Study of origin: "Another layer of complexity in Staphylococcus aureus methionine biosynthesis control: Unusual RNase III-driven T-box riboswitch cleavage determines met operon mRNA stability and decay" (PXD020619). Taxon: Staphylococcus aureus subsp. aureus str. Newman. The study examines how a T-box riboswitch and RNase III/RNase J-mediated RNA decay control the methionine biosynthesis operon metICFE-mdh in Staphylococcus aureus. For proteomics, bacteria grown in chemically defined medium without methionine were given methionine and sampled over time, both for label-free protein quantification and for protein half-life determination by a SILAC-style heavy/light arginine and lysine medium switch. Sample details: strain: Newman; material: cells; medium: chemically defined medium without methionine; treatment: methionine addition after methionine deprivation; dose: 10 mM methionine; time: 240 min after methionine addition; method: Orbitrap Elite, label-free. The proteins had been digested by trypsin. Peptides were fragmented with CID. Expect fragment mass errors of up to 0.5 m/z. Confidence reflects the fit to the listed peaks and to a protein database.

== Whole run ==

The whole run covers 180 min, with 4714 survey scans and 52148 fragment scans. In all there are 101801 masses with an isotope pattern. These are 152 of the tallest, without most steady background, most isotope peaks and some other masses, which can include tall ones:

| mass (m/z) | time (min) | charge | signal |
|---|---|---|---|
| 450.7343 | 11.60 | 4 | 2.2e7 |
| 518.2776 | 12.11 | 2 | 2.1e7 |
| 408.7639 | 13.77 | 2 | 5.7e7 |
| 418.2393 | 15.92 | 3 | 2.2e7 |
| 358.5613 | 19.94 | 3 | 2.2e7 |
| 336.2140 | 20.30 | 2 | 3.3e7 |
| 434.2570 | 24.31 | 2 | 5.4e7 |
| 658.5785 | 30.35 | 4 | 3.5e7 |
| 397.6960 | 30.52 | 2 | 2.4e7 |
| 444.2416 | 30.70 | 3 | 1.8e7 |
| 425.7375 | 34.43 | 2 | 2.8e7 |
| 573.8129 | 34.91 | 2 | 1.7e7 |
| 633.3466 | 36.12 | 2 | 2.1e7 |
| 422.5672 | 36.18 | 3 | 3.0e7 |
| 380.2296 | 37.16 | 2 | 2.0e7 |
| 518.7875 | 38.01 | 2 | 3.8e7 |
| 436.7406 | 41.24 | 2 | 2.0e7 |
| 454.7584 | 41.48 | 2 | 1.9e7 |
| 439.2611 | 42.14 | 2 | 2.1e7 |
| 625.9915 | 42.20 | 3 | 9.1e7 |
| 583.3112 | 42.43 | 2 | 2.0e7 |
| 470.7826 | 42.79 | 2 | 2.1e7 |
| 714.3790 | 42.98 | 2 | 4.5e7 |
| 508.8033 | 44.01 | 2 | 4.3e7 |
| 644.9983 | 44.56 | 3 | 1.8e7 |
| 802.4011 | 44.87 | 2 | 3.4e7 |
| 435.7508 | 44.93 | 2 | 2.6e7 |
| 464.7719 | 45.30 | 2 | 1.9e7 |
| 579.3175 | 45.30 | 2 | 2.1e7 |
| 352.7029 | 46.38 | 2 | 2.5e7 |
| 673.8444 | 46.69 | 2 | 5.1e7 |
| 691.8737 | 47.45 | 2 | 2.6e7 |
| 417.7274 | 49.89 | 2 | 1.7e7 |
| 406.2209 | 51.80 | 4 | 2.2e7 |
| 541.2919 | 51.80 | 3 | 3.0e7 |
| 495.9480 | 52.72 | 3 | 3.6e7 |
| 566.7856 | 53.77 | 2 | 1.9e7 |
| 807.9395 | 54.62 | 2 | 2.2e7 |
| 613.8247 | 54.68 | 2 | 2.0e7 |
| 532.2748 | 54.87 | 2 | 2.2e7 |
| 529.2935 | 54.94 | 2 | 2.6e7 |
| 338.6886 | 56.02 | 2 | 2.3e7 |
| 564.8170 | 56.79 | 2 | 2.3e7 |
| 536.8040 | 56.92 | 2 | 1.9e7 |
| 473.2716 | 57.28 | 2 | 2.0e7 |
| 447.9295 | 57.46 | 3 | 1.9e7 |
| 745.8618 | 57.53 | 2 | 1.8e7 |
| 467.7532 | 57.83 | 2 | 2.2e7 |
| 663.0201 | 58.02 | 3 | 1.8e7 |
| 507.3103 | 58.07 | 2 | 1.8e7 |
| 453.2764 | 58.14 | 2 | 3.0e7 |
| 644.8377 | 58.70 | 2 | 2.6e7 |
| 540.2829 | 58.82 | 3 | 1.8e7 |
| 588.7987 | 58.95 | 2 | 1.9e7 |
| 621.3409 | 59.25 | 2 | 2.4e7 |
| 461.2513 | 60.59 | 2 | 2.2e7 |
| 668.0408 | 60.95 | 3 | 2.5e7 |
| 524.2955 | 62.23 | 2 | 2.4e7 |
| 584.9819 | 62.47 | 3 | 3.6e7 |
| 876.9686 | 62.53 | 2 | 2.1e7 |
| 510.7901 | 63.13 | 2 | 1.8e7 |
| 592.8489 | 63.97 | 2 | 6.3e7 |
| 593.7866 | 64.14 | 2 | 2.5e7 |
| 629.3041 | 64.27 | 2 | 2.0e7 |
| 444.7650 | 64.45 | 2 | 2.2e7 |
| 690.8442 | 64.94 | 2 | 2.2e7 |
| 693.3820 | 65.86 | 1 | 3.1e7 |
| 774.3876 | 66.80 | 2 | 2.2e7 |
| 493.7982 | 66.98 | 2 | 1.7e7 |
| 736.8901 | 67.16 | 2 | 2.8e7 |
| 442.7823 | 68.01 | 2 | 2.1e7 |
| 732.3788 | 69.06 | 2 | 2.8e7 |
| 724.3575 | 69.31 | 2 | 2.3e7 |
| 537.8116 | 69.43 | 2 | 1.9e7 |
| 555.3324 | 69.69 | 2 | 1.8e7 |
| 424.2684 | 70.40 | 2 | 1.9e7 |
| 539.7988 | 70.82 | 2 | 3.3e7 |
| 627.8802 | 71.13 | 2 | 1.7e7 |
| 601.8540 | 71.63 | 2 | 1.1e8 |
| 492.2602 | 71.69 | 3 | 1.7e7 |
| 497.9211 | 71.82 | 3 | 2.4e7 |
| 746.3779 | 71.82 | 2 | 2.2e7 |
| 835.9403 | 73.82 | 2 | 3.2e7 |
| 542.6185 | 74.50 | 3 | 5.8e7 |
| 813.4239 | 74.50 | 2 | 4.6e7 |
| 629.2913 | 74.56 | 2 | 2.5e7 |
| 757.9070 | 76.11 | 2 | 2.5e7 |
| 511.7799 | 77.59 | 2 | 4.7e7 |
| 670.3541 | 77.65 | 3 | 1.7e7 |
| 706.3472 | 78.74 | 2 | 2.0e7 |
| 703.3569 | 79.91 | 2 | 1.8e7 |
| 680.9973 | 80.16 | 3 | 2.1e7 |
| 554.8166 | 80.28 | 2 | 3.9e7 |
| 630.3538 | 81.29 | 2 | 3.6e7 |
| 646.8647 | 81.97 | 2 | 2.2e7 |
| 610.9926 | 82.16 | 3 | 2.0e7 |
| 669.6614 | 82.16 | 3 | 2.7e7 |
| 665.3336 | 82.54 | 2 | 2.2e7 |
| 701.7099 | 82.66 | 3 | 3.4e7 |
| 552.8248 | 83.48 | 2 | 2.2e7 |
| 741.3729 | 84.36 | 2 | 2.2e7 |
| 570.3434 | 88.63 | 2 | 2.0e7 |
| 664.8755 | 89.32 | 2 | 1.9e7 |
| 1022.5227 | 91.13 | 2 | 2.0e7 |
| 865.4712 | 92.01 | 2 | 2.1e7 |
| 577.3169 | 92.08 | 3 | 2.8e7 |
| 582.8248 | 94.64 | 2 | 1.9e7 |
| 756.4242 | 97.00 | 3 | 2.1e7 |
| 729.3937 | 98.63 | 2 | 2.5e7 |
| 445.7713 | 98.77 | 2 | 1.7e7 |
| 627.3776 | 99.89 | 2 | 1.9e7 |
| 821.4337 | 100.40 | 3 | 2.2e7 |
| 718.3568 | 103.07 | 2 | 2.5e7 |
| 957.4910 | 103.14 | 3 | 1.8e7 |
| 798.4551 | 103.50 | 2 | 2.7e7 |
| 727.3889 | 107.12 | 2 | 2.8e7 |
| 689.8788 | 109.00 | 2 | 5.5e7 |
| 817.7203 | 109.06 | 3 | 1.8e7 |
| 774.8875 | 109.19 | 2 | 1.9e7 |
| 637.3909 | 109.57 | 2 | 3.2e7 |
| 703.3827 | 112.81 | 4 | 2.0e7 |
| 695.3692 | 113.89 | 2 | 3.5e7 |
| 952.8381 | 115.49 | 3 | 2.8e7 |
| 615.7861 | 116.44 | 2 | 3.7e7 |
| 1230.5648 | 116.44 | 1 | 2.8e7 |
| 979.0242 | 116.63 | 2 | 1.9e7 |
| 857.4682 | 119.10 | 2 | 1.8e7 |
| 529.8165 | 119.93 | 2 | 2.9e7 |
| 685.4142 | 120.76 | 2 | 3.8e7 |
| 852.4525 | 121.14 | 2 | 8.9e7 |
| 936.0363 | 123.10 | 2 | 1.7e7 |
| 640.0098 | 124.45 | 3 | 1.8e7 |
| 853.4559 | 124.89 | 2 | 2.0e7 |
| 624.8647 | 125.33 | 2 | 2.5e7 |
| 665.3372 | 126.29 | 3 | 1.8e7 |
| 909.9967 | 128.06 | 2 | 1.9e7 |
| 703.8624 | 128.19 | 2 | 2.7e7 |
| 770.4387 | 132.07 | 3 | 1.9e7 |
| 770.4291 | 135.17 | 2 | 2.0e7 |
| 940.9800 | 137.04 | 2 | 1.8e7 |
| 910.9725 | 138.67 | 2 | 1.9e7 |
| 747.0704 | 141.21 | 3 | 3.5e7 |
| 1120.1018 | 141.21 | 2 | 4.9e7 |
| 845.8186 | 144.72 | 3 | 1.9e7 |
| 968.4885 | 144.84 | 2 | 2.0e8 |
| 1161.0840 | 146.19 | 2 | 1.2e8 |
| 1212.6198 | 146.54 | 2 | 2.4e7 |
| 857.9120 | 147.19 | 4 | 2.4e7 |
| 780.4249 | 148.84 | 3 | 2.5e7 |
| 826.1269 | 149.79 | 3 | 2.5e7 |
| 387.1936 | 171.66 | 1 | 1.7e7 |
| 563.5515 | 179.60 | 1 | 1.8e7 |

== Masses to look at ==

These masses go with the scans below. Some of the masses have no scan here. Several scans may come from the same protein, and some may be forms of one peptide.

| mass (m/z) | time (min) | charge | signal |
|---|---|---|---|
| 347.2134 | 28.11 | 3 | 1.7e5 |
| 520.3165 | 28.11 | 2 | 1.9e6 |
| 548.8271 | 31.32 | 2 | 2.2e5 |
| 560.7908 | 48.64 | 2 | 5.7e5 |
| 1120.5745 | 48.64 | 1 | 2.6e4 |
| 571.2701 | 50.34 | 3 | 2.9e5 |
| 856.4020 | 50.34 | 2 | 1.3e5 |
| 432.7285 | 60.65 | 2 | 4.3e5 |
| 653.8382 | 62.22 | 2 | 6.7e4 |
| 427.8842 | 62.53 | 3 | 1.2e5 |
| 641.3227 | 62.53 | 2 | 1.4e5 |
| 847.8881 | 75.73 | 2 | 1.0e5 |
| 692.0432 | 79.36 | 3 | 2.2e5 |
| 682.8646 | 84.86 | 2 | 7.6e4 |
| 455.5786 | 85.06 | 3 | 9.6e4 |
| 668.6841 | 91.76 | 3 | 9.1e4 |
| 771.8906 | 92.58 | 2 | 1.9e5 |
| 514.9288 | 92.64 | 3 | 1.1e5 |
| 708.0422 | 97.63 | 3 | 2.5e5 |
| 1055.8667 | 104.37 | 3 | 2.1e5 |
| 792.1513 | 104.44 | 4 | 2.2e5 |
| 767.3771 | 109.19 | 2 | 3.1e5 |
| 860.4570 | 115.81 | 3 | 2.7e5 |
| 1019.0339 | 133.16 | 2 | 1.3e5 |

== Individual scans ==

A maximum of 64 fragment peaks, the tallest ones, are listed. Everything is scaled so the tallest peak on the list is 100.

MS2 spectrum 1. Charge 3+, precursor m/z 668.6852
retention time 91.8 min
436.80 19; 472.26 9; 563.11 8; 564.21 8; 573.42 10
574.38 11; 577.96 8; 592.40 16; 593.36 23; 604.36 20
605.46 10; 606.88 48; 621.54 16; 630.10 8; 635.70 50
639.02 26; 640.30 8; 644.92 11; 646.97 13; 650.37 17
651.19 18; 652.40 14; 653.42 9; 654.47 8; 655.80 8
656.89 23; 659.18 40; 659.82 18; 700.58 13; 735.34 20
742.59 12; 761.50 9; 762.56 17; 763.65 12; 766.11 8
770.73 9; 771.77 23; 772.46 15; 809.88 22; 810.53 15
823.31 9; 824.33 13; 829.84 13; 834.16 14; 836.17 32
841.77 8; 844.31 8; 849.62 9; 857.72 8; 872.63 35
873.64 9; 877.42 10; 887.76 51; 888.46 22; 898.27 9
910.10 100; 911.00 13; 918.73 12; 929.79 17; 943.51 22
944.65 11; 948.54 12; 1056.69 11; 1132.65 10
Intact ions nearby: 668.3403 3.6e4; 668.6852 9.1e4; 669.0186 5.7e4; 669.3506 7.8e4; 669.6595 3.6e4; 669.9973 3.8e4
First choice: VSFKDNWAIAHMTGVLSK 99%
Matched peaks: 604.36 y6, 735.34 y7, 872.63 y8, 943.51 y9, 472.26 y9++, 1056.69 y10, 836.17 y15++, 606.88 y16+++, 877.42 b7, 948.54 b8, 1132.65 b10, 929.79 b17++, 635.70 b11++ or y17+++, 605.46 y6 iso1, 873.64 y8 iso1, 944.65 y9 iso1

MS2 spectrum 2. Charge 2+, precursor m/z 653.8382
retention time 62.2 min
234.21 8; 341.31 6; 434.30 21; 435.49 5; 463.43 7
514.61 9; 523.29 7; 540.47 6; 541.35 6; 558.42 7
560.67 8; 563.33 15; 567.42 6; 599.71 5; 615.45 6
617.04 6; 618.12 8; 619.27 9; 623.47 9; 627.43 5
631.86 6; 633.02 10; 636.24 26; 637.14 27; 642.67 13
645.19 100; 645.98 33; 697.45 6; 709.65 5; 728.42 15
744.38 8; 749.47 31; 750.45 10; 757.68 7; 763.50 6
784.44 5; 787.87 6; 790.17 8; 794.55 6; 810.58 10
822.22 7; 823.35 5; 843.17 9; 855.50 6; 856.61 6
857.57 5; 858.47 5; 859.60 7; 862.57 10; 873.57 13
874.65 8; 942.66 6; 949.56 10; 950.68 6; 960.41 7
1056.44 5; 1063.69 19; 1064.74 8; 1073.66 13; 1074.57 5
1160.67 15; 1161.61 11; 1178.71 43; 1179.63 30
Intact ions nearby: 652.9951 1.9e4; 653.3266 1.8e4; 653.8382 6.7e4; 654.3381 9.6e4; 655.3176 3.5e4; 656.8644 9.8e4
First choice: KDNSLWESLSK 99%
Matched peaks: 234.21 y2, 434.30 y4, 563.33 y5, 749.47 y6, 862.57 y7, 949.56 y8, 1063.69 y9, 1178.71 y10, 558.42 b5, 744.38 b6, 873.57 b7, 960.41 b8, 1073.66 b9, 1160.67 b10, 341.31 b3-NH3, 540.47 b5-H2O, 855.50 b7-H2O, 856.61 b7-NH3, 942.66 b8-H2O, 645.19 precursor-H2O++, 435.49 y4 iso1, 750.45 y6 iso1, 874.65 b7 iso1, 950.68 y8 iso1, 1064.74 y9 iso1, 1074.57 b9 iso1, 1179.63 y10 iso1

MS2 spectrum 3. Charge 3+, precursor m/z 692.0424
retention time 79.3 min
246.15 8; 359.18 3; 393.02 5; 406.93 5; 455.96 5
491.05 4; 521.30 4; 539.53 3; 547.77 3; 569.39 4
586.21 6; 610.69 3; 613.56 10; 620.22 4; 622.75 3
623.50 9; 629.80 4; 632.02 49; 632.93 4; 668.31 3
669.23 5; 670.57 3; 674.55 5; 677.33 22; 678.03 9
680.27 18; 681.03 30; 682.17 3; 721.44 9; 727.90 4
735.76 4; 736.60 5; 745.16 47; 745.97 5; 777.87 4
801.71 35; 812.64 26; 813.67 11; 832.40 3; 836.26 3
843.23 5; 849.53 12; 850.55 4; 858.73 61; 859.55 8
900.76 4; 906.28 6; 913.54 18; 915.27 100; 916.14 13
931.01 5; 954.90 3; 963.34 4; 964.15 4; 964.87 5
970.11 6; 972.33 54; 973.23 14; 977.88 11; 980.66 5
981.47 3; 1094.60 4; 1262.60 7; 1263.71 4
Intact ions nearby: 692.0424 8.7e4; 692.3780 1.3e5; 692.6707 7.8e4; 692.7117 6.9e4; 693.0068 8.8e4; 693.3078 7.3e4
First choice: KFKLPVVPANMQTVMNEK 99%
Matched peaks: 521.30 y4, 721.44 y6, 849.53 y7, 1262.60 y11, 632.02 y11++, 681.03 y12++, 836.26 y15++, 812.64 b7, 406.93 b7++, 613.56 b11++, 677.33 b12++, 727.90 b13++, 843.23 b15++, 813.67 b7 iso1, 850.55 y7 iso1, 1263.71 y11 iso1

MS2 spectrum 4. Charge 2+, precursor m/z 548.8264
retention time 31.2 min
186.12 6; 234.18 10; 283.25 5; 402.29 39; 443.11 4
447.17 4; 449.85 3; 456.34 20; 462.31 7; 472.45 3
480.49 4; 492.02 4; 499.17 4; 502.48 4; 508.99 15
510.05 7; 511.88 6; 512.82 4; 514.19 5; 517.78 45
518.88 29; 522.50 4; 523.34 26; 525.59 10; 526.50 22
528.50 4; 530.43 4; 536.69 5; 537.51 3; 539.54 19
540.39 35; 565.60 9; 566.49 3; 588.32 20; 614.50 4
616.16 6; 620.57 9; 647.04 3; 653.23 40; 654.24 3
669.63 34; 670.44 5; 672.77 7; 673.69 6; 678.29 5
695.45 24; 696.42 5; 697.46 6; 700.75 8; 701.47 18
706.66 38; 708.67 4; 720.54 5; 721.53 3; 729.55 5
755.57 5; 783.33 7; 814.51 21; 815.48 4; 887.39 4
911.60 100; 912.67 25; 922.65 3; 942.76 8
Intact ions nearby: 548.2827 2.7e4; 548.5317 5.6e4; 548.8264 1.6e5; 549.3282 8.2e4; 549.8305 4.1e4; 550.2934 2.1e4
First choice: K[Carbamidomethyl]PLIADGGIR 70%; [Carbamidomethyl]-KPLIADGGIR 15%
Positional isomers that this scan does not fully resolve.
Matched peaks for the leading candidate: 402.29 y4, 588.32 y6, 701.47 y7, 814.51 y8, 911.60 y9, 456.34 y9++, 283.25 b2, 695.45 b6, 922.65 b9, 696.42 b6 iso1, 815.48 y8 iso1, 912.67 y9 iso1

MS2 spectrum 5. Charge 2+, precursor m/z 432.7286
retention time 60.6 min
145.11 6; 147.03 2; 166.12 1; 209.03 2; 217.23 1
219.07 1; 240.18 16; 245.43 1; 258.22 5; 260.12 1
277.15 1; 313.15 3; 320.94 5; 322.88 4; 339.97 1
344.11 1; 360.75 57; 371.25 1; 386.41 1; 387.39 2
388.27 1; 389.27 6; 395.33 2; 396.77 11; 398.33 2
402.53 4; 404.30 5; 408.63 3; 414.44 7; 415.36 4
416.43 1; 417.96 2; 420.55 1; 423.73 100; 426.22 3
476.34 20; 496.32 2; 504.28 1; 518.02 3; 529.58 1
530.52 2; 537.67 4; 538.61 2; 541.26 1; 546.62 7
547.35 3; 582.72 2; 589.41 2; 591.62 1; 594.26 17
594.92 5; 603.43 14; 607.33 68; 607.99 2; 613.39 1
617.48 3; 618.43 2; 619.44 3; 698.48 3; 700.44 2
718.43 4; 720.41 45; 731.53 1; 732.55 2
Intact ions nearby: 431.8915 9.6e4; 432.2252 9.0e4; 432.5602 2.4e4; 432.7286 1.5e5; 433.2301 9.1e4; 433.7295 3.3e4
First choice: GSLMDTLK 99%
Matched peaks: 476.34 y4, 607.33 y5, 720.41 y6, 360.75 y6++, 404.30 y7++, 145.11 b2, 258.22 b3, 389.27 b4, 718.43 b7, 240.18 b3-H2O, 423.73 precursor-H2O++

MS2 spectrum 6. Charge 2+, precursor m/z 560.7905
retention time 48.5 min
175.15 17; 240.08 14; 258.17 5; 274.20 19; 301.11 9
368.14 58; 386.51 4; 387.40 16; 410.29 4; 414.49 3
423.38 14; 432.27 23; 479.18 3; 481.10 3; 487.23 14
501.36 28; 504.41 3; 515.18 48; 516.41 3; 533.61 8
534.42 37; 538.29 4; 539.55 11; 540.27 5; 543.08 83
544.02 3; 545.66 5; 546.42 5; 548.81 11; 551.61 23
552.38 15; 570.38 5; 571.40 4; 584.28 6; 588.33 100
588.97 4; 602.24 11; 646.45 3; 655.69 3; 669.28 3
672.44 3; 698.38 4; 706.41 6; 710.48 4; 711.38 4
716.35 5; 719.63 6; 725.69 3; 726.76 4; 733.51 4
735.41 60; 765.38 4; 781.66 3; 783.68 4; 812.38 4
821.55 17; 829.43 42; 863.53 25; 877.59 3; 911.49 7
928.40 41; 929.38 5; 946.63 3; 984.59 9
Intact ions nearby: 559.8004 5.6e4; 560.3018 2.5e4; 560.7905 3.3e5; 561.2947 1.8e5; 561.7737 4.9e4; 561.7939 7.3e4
First choice: EQQFSNLVR 99%
Matched peaks: 175.15 y1, 274.20 y2, 387.40 y3, 501.36 y4, 588.33 y5, 735.41 y6, 863.53 y7, 432.27 y7++, 258.17 b2, 946.63 b8, 570.38 y5-H2O, 423.38 y7-H2O++, 240.08 b2-H2O, 368.14 b3-H2O, 515.18 b4-H2O, 602.24 b5-H2O, 716.35 b6-H2O, 829.43 b7-H2O, 928.40 b8-H2O, 551.61 precursor-H2O++

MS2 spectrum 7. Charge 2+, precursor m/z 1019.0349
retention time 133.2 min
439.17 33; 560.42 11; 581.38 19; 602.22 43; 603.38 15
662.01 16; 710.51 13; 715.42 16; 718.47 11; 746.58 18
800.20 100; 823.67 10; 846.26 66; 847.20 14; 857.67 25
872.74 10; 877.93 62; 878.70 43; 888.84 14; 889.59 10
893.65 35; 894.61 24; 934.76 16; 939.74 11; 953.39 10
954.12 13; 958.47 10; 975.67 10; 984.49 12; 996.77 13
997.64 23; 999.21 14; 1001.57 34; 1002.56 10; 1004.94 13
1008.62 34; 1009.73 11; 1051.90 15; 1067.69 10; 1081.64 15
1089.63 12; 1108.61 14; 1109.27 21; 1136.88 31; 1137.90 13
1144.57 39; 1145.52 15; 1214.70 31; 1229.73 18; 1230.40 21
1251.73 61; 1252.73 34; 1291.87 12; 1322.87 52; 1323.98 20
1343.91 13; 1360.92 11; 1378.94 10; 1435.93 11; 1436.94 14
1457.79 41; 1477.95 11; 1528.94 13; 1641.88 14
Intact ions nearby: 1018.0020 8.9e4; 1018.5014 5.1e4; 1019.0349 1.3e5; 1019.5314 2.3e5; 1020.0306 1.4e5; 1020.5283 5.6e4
First choice: unassigned

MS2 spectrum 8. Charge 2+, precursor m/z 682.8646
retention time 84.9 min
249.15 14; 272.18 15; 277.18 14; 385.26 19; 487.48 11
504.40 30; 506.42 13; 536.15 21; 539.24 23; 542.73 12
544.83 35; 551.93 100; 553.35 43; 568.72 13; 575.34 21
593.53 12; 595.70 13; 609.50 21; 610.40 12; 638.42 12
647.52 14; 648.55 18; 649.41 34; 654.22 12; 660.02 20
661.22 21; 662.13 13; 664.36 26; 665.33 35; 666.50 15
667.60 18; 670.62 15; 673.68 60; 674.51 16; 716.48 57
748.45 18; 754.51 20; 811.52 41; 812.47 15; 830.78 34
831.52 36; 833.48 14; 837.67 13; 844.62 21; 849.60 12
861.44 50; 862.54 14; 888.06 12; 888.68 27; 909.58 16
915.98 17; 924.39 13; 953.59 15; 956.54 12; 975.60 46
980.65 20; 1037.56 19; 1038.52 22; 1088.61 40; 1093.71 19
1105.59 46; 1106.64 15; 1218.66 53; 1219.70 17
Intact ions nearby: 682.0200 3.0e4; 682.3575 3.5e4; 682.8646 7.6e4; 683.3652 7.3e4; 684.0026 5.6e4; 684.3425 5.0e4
First choice: FDEEARIPFIK 99%
Matched peaks: 504.40 y4, 844.62 y7, 487.48 y8++, 551.93 y9++, 609.50 y10++, 748.45 b6, 861.44 b7, 1105.59 b9, 553.35 b9++, 1218.66 b10, 833.48 a7, 673.68 precursor-H2O++, 862.54 b7 iso1, 1106.64 b9 iso1, 1219.70 b10 iso1

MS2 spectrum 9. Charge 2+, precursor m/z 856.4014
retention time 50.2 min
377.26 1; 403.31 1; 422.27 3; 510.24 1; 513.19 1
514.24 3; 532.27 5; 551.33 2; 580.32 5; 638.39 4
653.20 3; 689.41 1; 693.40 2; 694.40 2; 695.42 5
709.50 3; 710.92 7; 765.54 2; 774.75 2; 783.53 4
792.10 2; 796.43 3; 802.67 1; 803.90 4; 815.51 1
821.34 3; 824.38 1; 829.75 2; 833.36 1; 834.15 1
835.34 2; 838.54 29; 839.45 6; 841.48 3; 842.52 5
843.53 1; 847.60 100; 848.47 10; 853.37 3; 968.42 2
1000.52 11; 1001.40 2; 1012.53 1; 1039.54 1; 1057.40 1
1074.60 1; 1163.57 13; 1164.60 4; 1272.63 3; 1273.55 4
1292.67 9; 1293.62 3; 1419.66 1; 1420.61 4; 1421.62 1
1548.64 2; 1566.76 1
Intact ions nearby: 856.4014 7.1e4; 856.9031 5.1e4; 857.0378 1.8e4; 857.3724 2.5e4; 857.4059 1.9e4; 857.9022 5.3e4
First choice: QYKEYFGSASEFQK 99%
Matched peaks: 422.27 y3, 551.33 y4, 638.39 y5, 709.50 y6, 796.43 y7, 853.37 y8, 1000.52 y9, 1163.57 y10, 1292.67 y11, 710.92 y12++, 532.27 b4-NH3, 695.42 b5-NH3, 841.48 b6-H2O, 842.52 b6-NH3, 1272.63 b11-H2O, 1273.55 b11-NH3, 1420.61 b12-NH3, 847.60 precursor-H2O++, 843.53 b6-NH3 iso1, 1001.40 y9 iso1, 1164.60 y10 iso1, 1293.62 y11 iso1, 1421.62 b12-NH3 iso1

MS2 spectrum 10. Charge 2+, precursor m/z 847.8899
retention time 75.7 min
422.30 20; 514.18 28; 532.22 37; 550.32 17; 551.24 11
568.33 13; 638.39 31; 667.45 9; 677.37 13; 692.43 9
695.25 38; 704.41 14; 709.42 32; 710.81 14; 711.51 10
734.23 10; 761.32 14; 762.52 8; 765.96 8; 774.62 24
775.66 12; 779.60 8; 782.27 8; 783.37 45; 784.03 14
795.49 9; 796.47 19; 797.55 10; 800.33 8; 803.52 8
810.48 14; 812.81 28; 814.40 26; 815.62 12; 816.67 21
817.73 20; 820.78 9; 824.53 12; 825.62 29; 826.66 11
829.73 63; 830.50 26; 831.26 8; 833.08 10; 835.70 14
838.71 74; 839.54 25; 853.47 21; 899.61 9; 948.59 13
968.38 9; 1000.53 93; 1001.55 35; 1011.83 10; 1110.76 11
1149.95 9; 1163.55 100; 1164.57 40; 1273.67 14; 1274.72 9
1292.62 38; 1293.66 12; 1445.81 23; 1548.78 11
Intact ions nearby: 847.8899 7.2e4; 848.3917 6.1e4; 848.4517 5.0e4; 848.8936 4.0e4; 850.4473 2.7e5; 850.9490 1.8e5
Against scan 9, the neutral mass is about 17.02 Da lighter. Recurring here: scan 9's y3, y5, y6, y7, y8, y9, y10 and y11.
First choice: [Gln->pyro-Glu]-QYKEYFGSASEFQK 99%
Matched peaks: 422.30 y3, 638.39 y5, 709.42 y6, 796.47 y7, 853.47 y8, 1000.53 y9, 1163.55 y10, 1292.62 y11, 532.22 b4, 695.25 b5, 1273.67 b11, 1548.78 b13, 514.18 b4-H2O, 677.37 b5-H2O, 968.38 b8-H2O, 667.45 a5, 814.40 a6, 710.81 y12++ or b12++, 838.71 precursor-H2O++, 797.55 y7 iso1, 1001.55 y9 iso1, 1164.57 y10 iso1, 1274.72 b11 iso1, 1293.66 y11 iso1

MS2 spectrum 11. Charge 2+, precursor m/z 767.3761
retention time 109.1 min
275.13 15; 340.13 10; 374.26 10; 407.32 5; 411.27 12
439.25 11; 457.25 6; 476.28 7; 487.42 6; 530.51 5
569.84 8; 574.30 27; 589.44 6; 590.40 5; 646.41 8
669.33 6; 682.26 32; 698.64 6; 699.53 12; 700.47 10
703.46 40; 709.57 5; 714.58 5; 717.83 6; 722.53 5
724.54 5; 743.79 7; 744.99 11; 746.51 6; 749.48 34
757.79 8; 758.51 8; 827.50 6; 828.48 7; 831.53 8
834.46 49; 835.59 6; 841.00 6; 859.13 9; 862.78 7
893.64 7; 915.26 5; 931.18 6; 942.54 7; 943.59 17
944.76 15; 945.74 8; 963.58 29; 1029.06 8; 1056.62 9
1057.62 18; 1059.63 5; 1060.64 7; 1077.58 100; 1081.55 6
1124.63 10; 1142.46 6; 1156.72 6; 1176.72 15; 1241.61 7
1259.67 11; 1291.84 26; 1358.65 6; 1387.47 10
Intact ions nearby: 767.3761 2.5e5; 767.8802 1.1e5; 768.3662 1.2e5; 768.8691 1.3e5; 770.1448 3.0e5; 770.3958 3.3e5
First choice: EIDVNEMESLVGAK 99%
Matched peaks: 275.13 y3, 374.26 y4, 487.42 y5, 574.30 y6, 703.46 y7, 834.46 y8, 963.58 y9, 1077.58 y10, 1176.72 y11, 1291.84 y12, 646.41 y12++, 457.25 b4, 831.53 b7, 1259.67 b11, 1387.47 b13, 1059.63 y10-H2O, 1060.64 y10-NH3, 340.13 b3-H2O, 439.25 b4-H2O, 682.26 b6-H2O, 942.54 b8-H2O, 943.59 b8-NH3, 1142.46 b10-H2O, 1241.61 b11-H2O, 758.51 precursor-H2O++, 835.59 y8 iso1

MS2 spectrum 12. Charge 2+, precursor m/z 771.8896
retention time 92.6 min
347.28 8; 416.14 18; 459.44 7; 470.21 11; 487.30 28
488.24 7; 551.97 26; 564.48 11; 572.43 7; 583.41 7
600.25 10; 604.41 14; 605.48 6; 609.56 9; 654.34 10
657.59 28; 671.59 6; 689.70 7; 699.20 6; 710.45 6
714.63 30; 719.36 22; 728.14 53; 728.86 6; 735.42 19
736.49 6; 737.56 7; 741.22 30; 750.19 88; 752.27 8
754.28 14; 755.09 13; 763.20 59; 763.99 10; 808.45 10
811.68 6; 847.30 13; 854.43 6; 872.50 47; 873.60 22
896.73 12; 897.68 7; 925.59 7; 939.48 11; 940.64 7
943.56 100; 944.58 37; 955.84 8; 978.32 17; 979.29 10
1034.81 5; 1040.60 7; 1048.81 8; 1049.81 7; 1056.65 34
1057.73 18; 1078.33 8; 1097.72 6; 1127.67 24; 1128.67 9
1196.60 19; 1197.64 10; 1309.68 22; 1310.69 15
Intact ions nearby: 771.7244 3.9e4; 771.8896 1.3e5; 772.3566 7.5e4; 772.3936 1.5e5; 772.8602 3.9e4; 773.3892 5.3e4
Relative to scan 1, the neutral mass is about 461.27 Da lighter. The peaks in common include scan 1's y6, y7, y8, y9 and y10. Shifted by that mass: scan 1's b7 to 416.14 (b3 here), b8 to 487.30 (b4 here).
First choice: DNWAIAHMTGVLSK 99%
Matched peaks: 347.28 y3, 604.41 y6, 735.42 y7, 872.50 y8, 943.56 y9, 1056.65 y10, 1127.67 y11, 564.48 y11++, 657.59 y12++, 714.63 y13++, 416.14 b3, 487.30 b4, 600.25 b5, 808.45 b7, 939.48 b8, 1040.60 b9, 1097.72 b10, 1196.60 b11, 1309.68 b12, 854.43 y8-H2O, 925.59 y9-H2O, 470.21 b4-NH3, 583.41 b5-NH3, 654.34 b6-NH3, 572.43 a5, 763.20 precursor-H2O++, 488.24 b4 iso1, 605.48 y6 iso1, 736.49 y7 iso1, 873.60 y8 iso1, 940.64 b8 iso1, 944.58 y9 iso1, 1057.73 y10 iso1, 1128.67 y11 iso1, 1197.64 b11 iso1, 1310.69 b12 iso1

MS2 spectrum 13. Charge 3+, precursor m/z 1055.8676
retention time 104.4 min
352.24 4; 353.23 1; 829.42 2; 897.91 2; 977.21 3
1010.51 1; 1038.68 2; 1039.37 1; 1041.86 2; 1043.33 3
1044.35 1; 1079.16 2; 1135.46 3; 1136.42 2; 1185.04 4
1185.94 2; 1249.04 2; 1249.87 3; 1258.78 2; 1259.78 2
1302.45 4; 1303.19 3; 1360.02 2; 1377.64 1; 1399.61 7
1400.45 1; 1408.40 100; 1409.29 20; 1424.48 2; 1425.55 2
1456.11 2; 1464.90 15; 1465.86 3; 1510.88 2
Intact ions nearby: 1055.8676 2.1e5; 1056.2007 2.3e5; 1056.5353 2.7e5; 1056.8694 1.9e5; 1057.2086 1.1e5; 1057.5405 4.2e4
First choice: THIPDSFVIAGNVGTPEGVRELENAGADATK 90%
Matched peaks: 1043.33 y21++, 1135.46 y23++, 1185.04 y24++, 352.24 b3, 353.23 b3 iso1

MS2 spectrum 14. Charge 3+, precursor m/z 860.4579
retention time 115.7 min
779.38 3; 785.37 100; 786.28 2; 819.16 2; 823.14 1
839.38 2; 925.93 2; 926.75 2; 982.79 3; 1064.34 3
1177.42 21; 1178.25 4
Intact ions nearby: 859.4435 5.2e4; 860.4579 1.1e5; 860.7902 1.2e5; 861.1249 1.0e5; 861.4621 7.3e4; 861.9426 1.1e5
First choice: LIPEYITIDIAHGHSDSVINMIK 60%
Matched peaks: 925.93 y17++, 982.79 y18++, 1064.34 y19++, 1177.42 y21++, 785.37 y21+++

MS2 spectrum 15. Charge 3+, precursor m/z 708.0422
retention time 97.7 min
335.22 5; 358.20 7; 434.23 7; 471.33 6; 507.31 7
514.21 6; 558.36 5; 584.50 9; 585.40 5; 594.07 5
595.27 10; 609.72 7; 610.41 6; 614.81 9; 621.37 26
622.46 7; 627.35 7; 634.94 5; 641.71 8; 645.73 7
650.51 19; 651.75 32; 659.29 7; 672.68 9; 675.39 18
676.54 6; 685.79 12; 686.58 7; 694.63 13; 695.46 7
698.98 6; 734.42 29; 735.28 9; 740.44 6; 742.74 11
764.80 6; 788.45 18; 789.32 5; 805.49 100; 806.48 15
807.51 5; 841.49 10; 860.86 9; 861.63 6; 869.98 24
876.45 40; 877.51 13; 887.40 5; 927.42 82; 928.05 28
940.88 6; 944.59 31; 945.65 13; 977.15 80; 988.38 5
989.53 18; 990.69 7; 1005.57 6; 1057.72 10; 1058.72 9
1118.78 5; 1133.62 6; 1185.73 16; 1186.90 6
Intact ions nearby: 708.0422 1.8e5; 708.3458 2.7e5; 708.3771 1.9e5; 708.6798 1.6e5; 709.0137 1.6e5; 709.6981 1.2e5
First choice: IKTGFGTGGWQLAALNIC[Carbamidomethyl]SK 99%
Matched peaks: 507.31 y4, 621.37 y5, 734.42 y6, 805.49 y7, 876.45 y8, 989.53 y9, 1005.57 b10, 1133.62 b11, 659.29 b13++, 558.36 b11-H2O++, 614.81 b12-H2O++, 650.51 b13-H2O++, 788.45 y15++ or y7-NH3, 622.46 y5 iso1, 735.28 y6 iso1, 806.48 y7 iso1, 877.51 y8 iso1, 990.69 y9 iso1

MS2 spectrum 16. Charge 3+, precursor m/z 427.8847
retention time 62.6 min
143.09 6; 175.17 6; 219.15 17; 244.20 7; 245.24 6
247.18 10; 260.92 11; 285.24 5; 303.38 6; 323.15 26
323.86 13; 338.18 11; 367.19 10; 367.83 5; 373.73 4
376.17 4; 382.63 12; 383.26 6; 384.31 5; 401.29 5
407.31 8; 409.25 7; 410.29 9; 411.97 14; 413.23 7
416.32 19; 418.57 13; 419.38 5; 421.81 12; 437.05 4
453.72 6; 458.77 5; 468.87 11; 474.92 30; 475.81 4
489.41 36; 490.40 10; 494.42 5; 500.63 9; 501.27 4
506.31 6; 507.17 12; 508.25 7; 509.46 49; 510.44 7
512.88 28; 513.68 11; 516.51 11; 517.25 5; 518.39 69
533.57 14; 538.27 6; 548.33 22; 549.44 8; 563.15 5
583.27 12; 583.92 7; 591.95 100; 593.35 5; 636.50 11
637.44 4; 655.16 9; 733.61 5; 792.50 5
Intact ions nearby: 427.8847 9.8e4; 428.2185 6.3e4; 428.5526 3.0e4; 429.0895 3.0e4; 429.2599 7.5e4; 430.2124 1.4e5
First choice: VFEHFNGLYR 99%
Matched peaks: 175.17 y1, 338.18 y2, 453.72 y7++, 518.39 y8++, 591.95 y9++, 247.18 b2, 376.17 b3, 416.32 b7++, 509.46 y8-H2O++, 219.15 a2

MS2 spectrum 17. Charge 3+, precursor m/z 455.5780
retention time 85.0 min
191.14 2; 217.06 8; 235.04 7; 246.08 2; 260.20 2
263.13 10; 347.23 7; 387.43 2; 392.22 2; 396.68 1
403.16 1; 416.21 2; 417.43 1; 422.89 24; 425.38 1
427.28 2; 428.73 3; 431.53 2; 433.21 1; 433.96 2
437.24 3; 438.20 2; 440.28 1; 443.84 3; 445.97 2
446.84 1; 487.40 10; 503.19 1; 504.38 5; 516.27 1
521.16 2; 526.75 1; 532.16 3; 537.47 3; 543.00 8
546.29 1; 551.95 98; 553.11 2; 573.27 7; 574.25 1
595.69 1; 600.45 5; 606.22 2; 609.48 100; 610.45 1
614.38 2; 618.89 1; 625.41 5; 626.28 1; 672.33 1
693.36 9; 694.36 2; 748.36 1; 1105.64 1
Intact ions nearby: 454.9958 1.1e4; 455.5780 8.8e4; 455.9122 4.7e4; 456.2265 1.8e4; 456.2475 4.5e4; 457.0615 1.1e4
Same neutral mass as scan 8, in a different charge state and at about the same time. The peaks in common include that scan's y4, y9++ and y10++.
First choice: FDEEARIPFIK 99%
Matched peaks: 504.38 y4, 387.43 y6++, 422.89 y7++, 551.95 y9++, 609.48 y10++, 263.13 b2, 521.16 b4, 543.00 y9-H2O++, 235.04 a2, 487.40 y8++ or y4-NH3

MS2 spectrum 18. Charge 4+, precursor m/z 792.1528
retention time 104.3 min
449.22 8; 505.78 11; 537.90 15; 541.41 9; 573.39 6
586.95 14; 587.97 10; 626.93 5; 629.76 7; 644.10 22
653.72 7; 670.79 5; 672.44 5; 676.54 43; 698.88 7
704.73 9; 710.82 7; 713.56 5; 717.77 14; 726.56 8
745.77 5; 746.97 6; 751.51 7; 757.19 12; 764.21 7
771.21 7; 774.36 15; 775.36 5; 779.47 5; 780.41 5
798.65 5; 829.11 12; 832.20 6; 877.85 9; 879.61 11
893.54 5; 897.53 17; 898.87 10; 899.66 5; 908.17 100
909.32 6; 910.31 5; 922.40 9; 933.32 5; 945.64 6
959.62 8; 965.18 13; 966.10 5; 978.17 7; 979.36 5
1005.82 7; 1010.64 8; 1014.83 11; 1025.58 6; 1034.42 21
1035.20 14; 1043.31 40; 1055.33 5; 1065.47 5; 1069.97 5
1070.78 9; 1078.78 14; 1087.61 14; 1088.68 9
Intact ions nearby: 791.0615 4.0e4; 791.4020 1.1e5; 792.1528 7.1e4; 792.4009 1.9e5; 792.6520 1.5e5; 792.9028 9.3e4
First choice: THIPDSFVIAGNVGTPEGVRELENAGADATK 90%
Matched peaks: 829.11 y16++, 879.61 y17++, 586.95 y17+++, 908.17 y18++, 1014.83 y20++, 1043.31 y21++, 1078.78 y22++, 757.19 y23+++, 449.22 b4, 897.53 b8, 1010.64 b9, 505.78 b9++, 541.41 b10++, 676.54 b13++, 726.56 b21+++

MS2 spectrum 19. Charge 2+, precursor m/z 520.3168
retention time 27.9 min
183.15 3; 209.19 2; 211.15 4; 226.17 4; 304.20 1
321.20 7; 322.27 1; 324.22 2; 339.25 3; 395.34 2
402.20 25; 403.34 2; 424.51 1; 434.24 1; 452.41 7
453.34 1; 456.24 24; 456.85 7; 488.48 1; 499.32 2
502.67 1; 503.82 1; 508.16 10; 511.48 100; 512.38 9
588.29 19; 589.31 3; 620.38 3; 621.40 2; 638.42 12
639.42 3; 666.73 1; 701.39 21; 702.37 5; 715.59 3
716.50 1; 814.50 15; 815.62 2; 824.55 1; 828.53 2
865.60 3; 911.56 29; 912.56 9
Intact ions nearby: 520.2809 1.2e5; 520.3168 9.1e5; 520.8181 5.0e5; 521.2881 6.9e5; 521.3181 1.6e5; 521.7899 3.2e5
First choice: KPLIADGGIR 99%
Matched peaks: 402.20 y4, 588.29 y6, 701.39 y7, 814.50 y8, 911.56 y9, 456.24 y9++, 226.17 b2, 339.25 b3, 452.41 b4, 638.42 b6, 865.60 b9, 499.32 y5-H2O, 209.19 b2-NH3, 321.20 b3-H2O, 620.38 b6-H2O, 511.48 precursor-H2O++, 403.34 y4 iso1, 453.34 b4 iso1, 589.31 y6 iso1, 639.42 b6 iso1, 702.37 y7 iso1, 815.62 y8 iso1, 912.56 y9 iso1

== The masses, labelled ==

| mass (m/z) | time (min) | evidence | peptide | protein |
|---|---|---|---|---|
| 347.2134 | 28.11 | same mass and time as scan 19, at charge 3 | KPLIADGGIR | guaC |
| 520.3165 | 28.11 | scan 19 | KPLIADGGIR | guaC |
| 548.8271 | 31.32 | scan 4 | K[Carbamidomethyl]PLIADGGIR (site uncertain) | guaC |
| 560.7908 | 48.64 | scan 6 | EQQFSNLVR | Uncharacterized protein (A0A0H3K6D7) |
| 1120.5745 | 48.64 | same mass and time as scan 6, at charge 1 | EQQFSNLVR | Uncharacterized protein (A0A0H3K6D7) |
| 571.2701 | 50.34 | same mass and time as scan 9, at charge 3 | QYKEYFGSASEFQK | guaC |
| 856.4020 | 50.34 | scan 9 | QYKEYFGSASEFQK | guaC |
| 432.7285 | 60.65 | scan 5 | GSLMDTLK | guaC |
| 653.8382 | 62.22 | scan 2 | KDNSLWESLSK | mprF |
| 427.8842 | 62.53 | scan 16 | VFEHFNGLYR | mprF |
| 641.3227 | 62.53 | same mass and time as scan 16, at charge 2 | VFEHFNGLYR | mprF |
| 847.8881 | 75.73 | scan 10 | [Gln->pyro-Glu]-QYKEYFGSASEFQK | guaC |
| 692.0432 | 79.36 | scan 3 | KFKLPVVPANMQTVMNEK | guaC |
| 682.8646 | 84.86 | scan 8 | FDEEARIPFIK | guaC |
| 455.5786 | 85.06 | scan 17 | FDEEARIPFIK | guaC |
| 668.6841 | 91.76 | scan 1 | VSFKDNWAIAHMTGVLSK | Uncharacterized protein (A0A0H3K6D7) |
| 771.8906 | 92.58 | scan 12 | DNWAIAHMTGVLSK | Uncharacterized protein (A0A0H3K6D7) |
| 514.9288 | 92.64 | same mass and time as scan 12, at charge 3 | DNWAIAHMTGVLSK | Uncharacterized protein (A0A0H3K6D7) |
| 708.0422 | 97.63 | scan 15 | IKTGFGTGGWQLAALNIC[Carbamidomethyl]SK | guaC |
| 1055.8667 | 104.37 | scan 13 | THIPDSFVIAGNVGTPEGVRELENAGADATK | guaC |
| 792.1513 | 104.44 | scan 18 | THIPDSFVIAGNVGTPEGVRELENAGADATK | guaC |
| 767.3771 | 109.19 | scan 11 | EIDVNEMESLVGAK | Uncharacterized protein (A0A0H3K6D7) |
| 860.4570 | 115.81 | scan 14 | LIPEYITIDIAHGHSDSVINMIK (uncertain) | guaC, if the peptide is right |
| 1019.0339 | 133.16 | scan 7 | no label | - |

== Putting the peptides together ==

- Scans 1, 6, 11 and 12: 4 peptides of Uncharacterized protein (NWMN_0120, A0A0H3K6D7). These scans cover residues 10-18, 34-51 and 80-93 of its 119 residues.
- Scans 2 and 16: 2 peptides of Phosphatidylglycerol lysyltransferase (mprF, Q9AIV3). These scans cover residues 789-798 and 822-832 of its 840 residues.
- Scans 3, 4, 5, 8, 9, 10, 13, 15, 17, 18 and 19: 7 peptides of GMP reductase (guaC, A6QGN9). These scans cover residues 34-51, 68-78, 135-165, 178-197, 201-210, 249-262 and 279-286 of its 325 residues. Scan 14 may belong here too.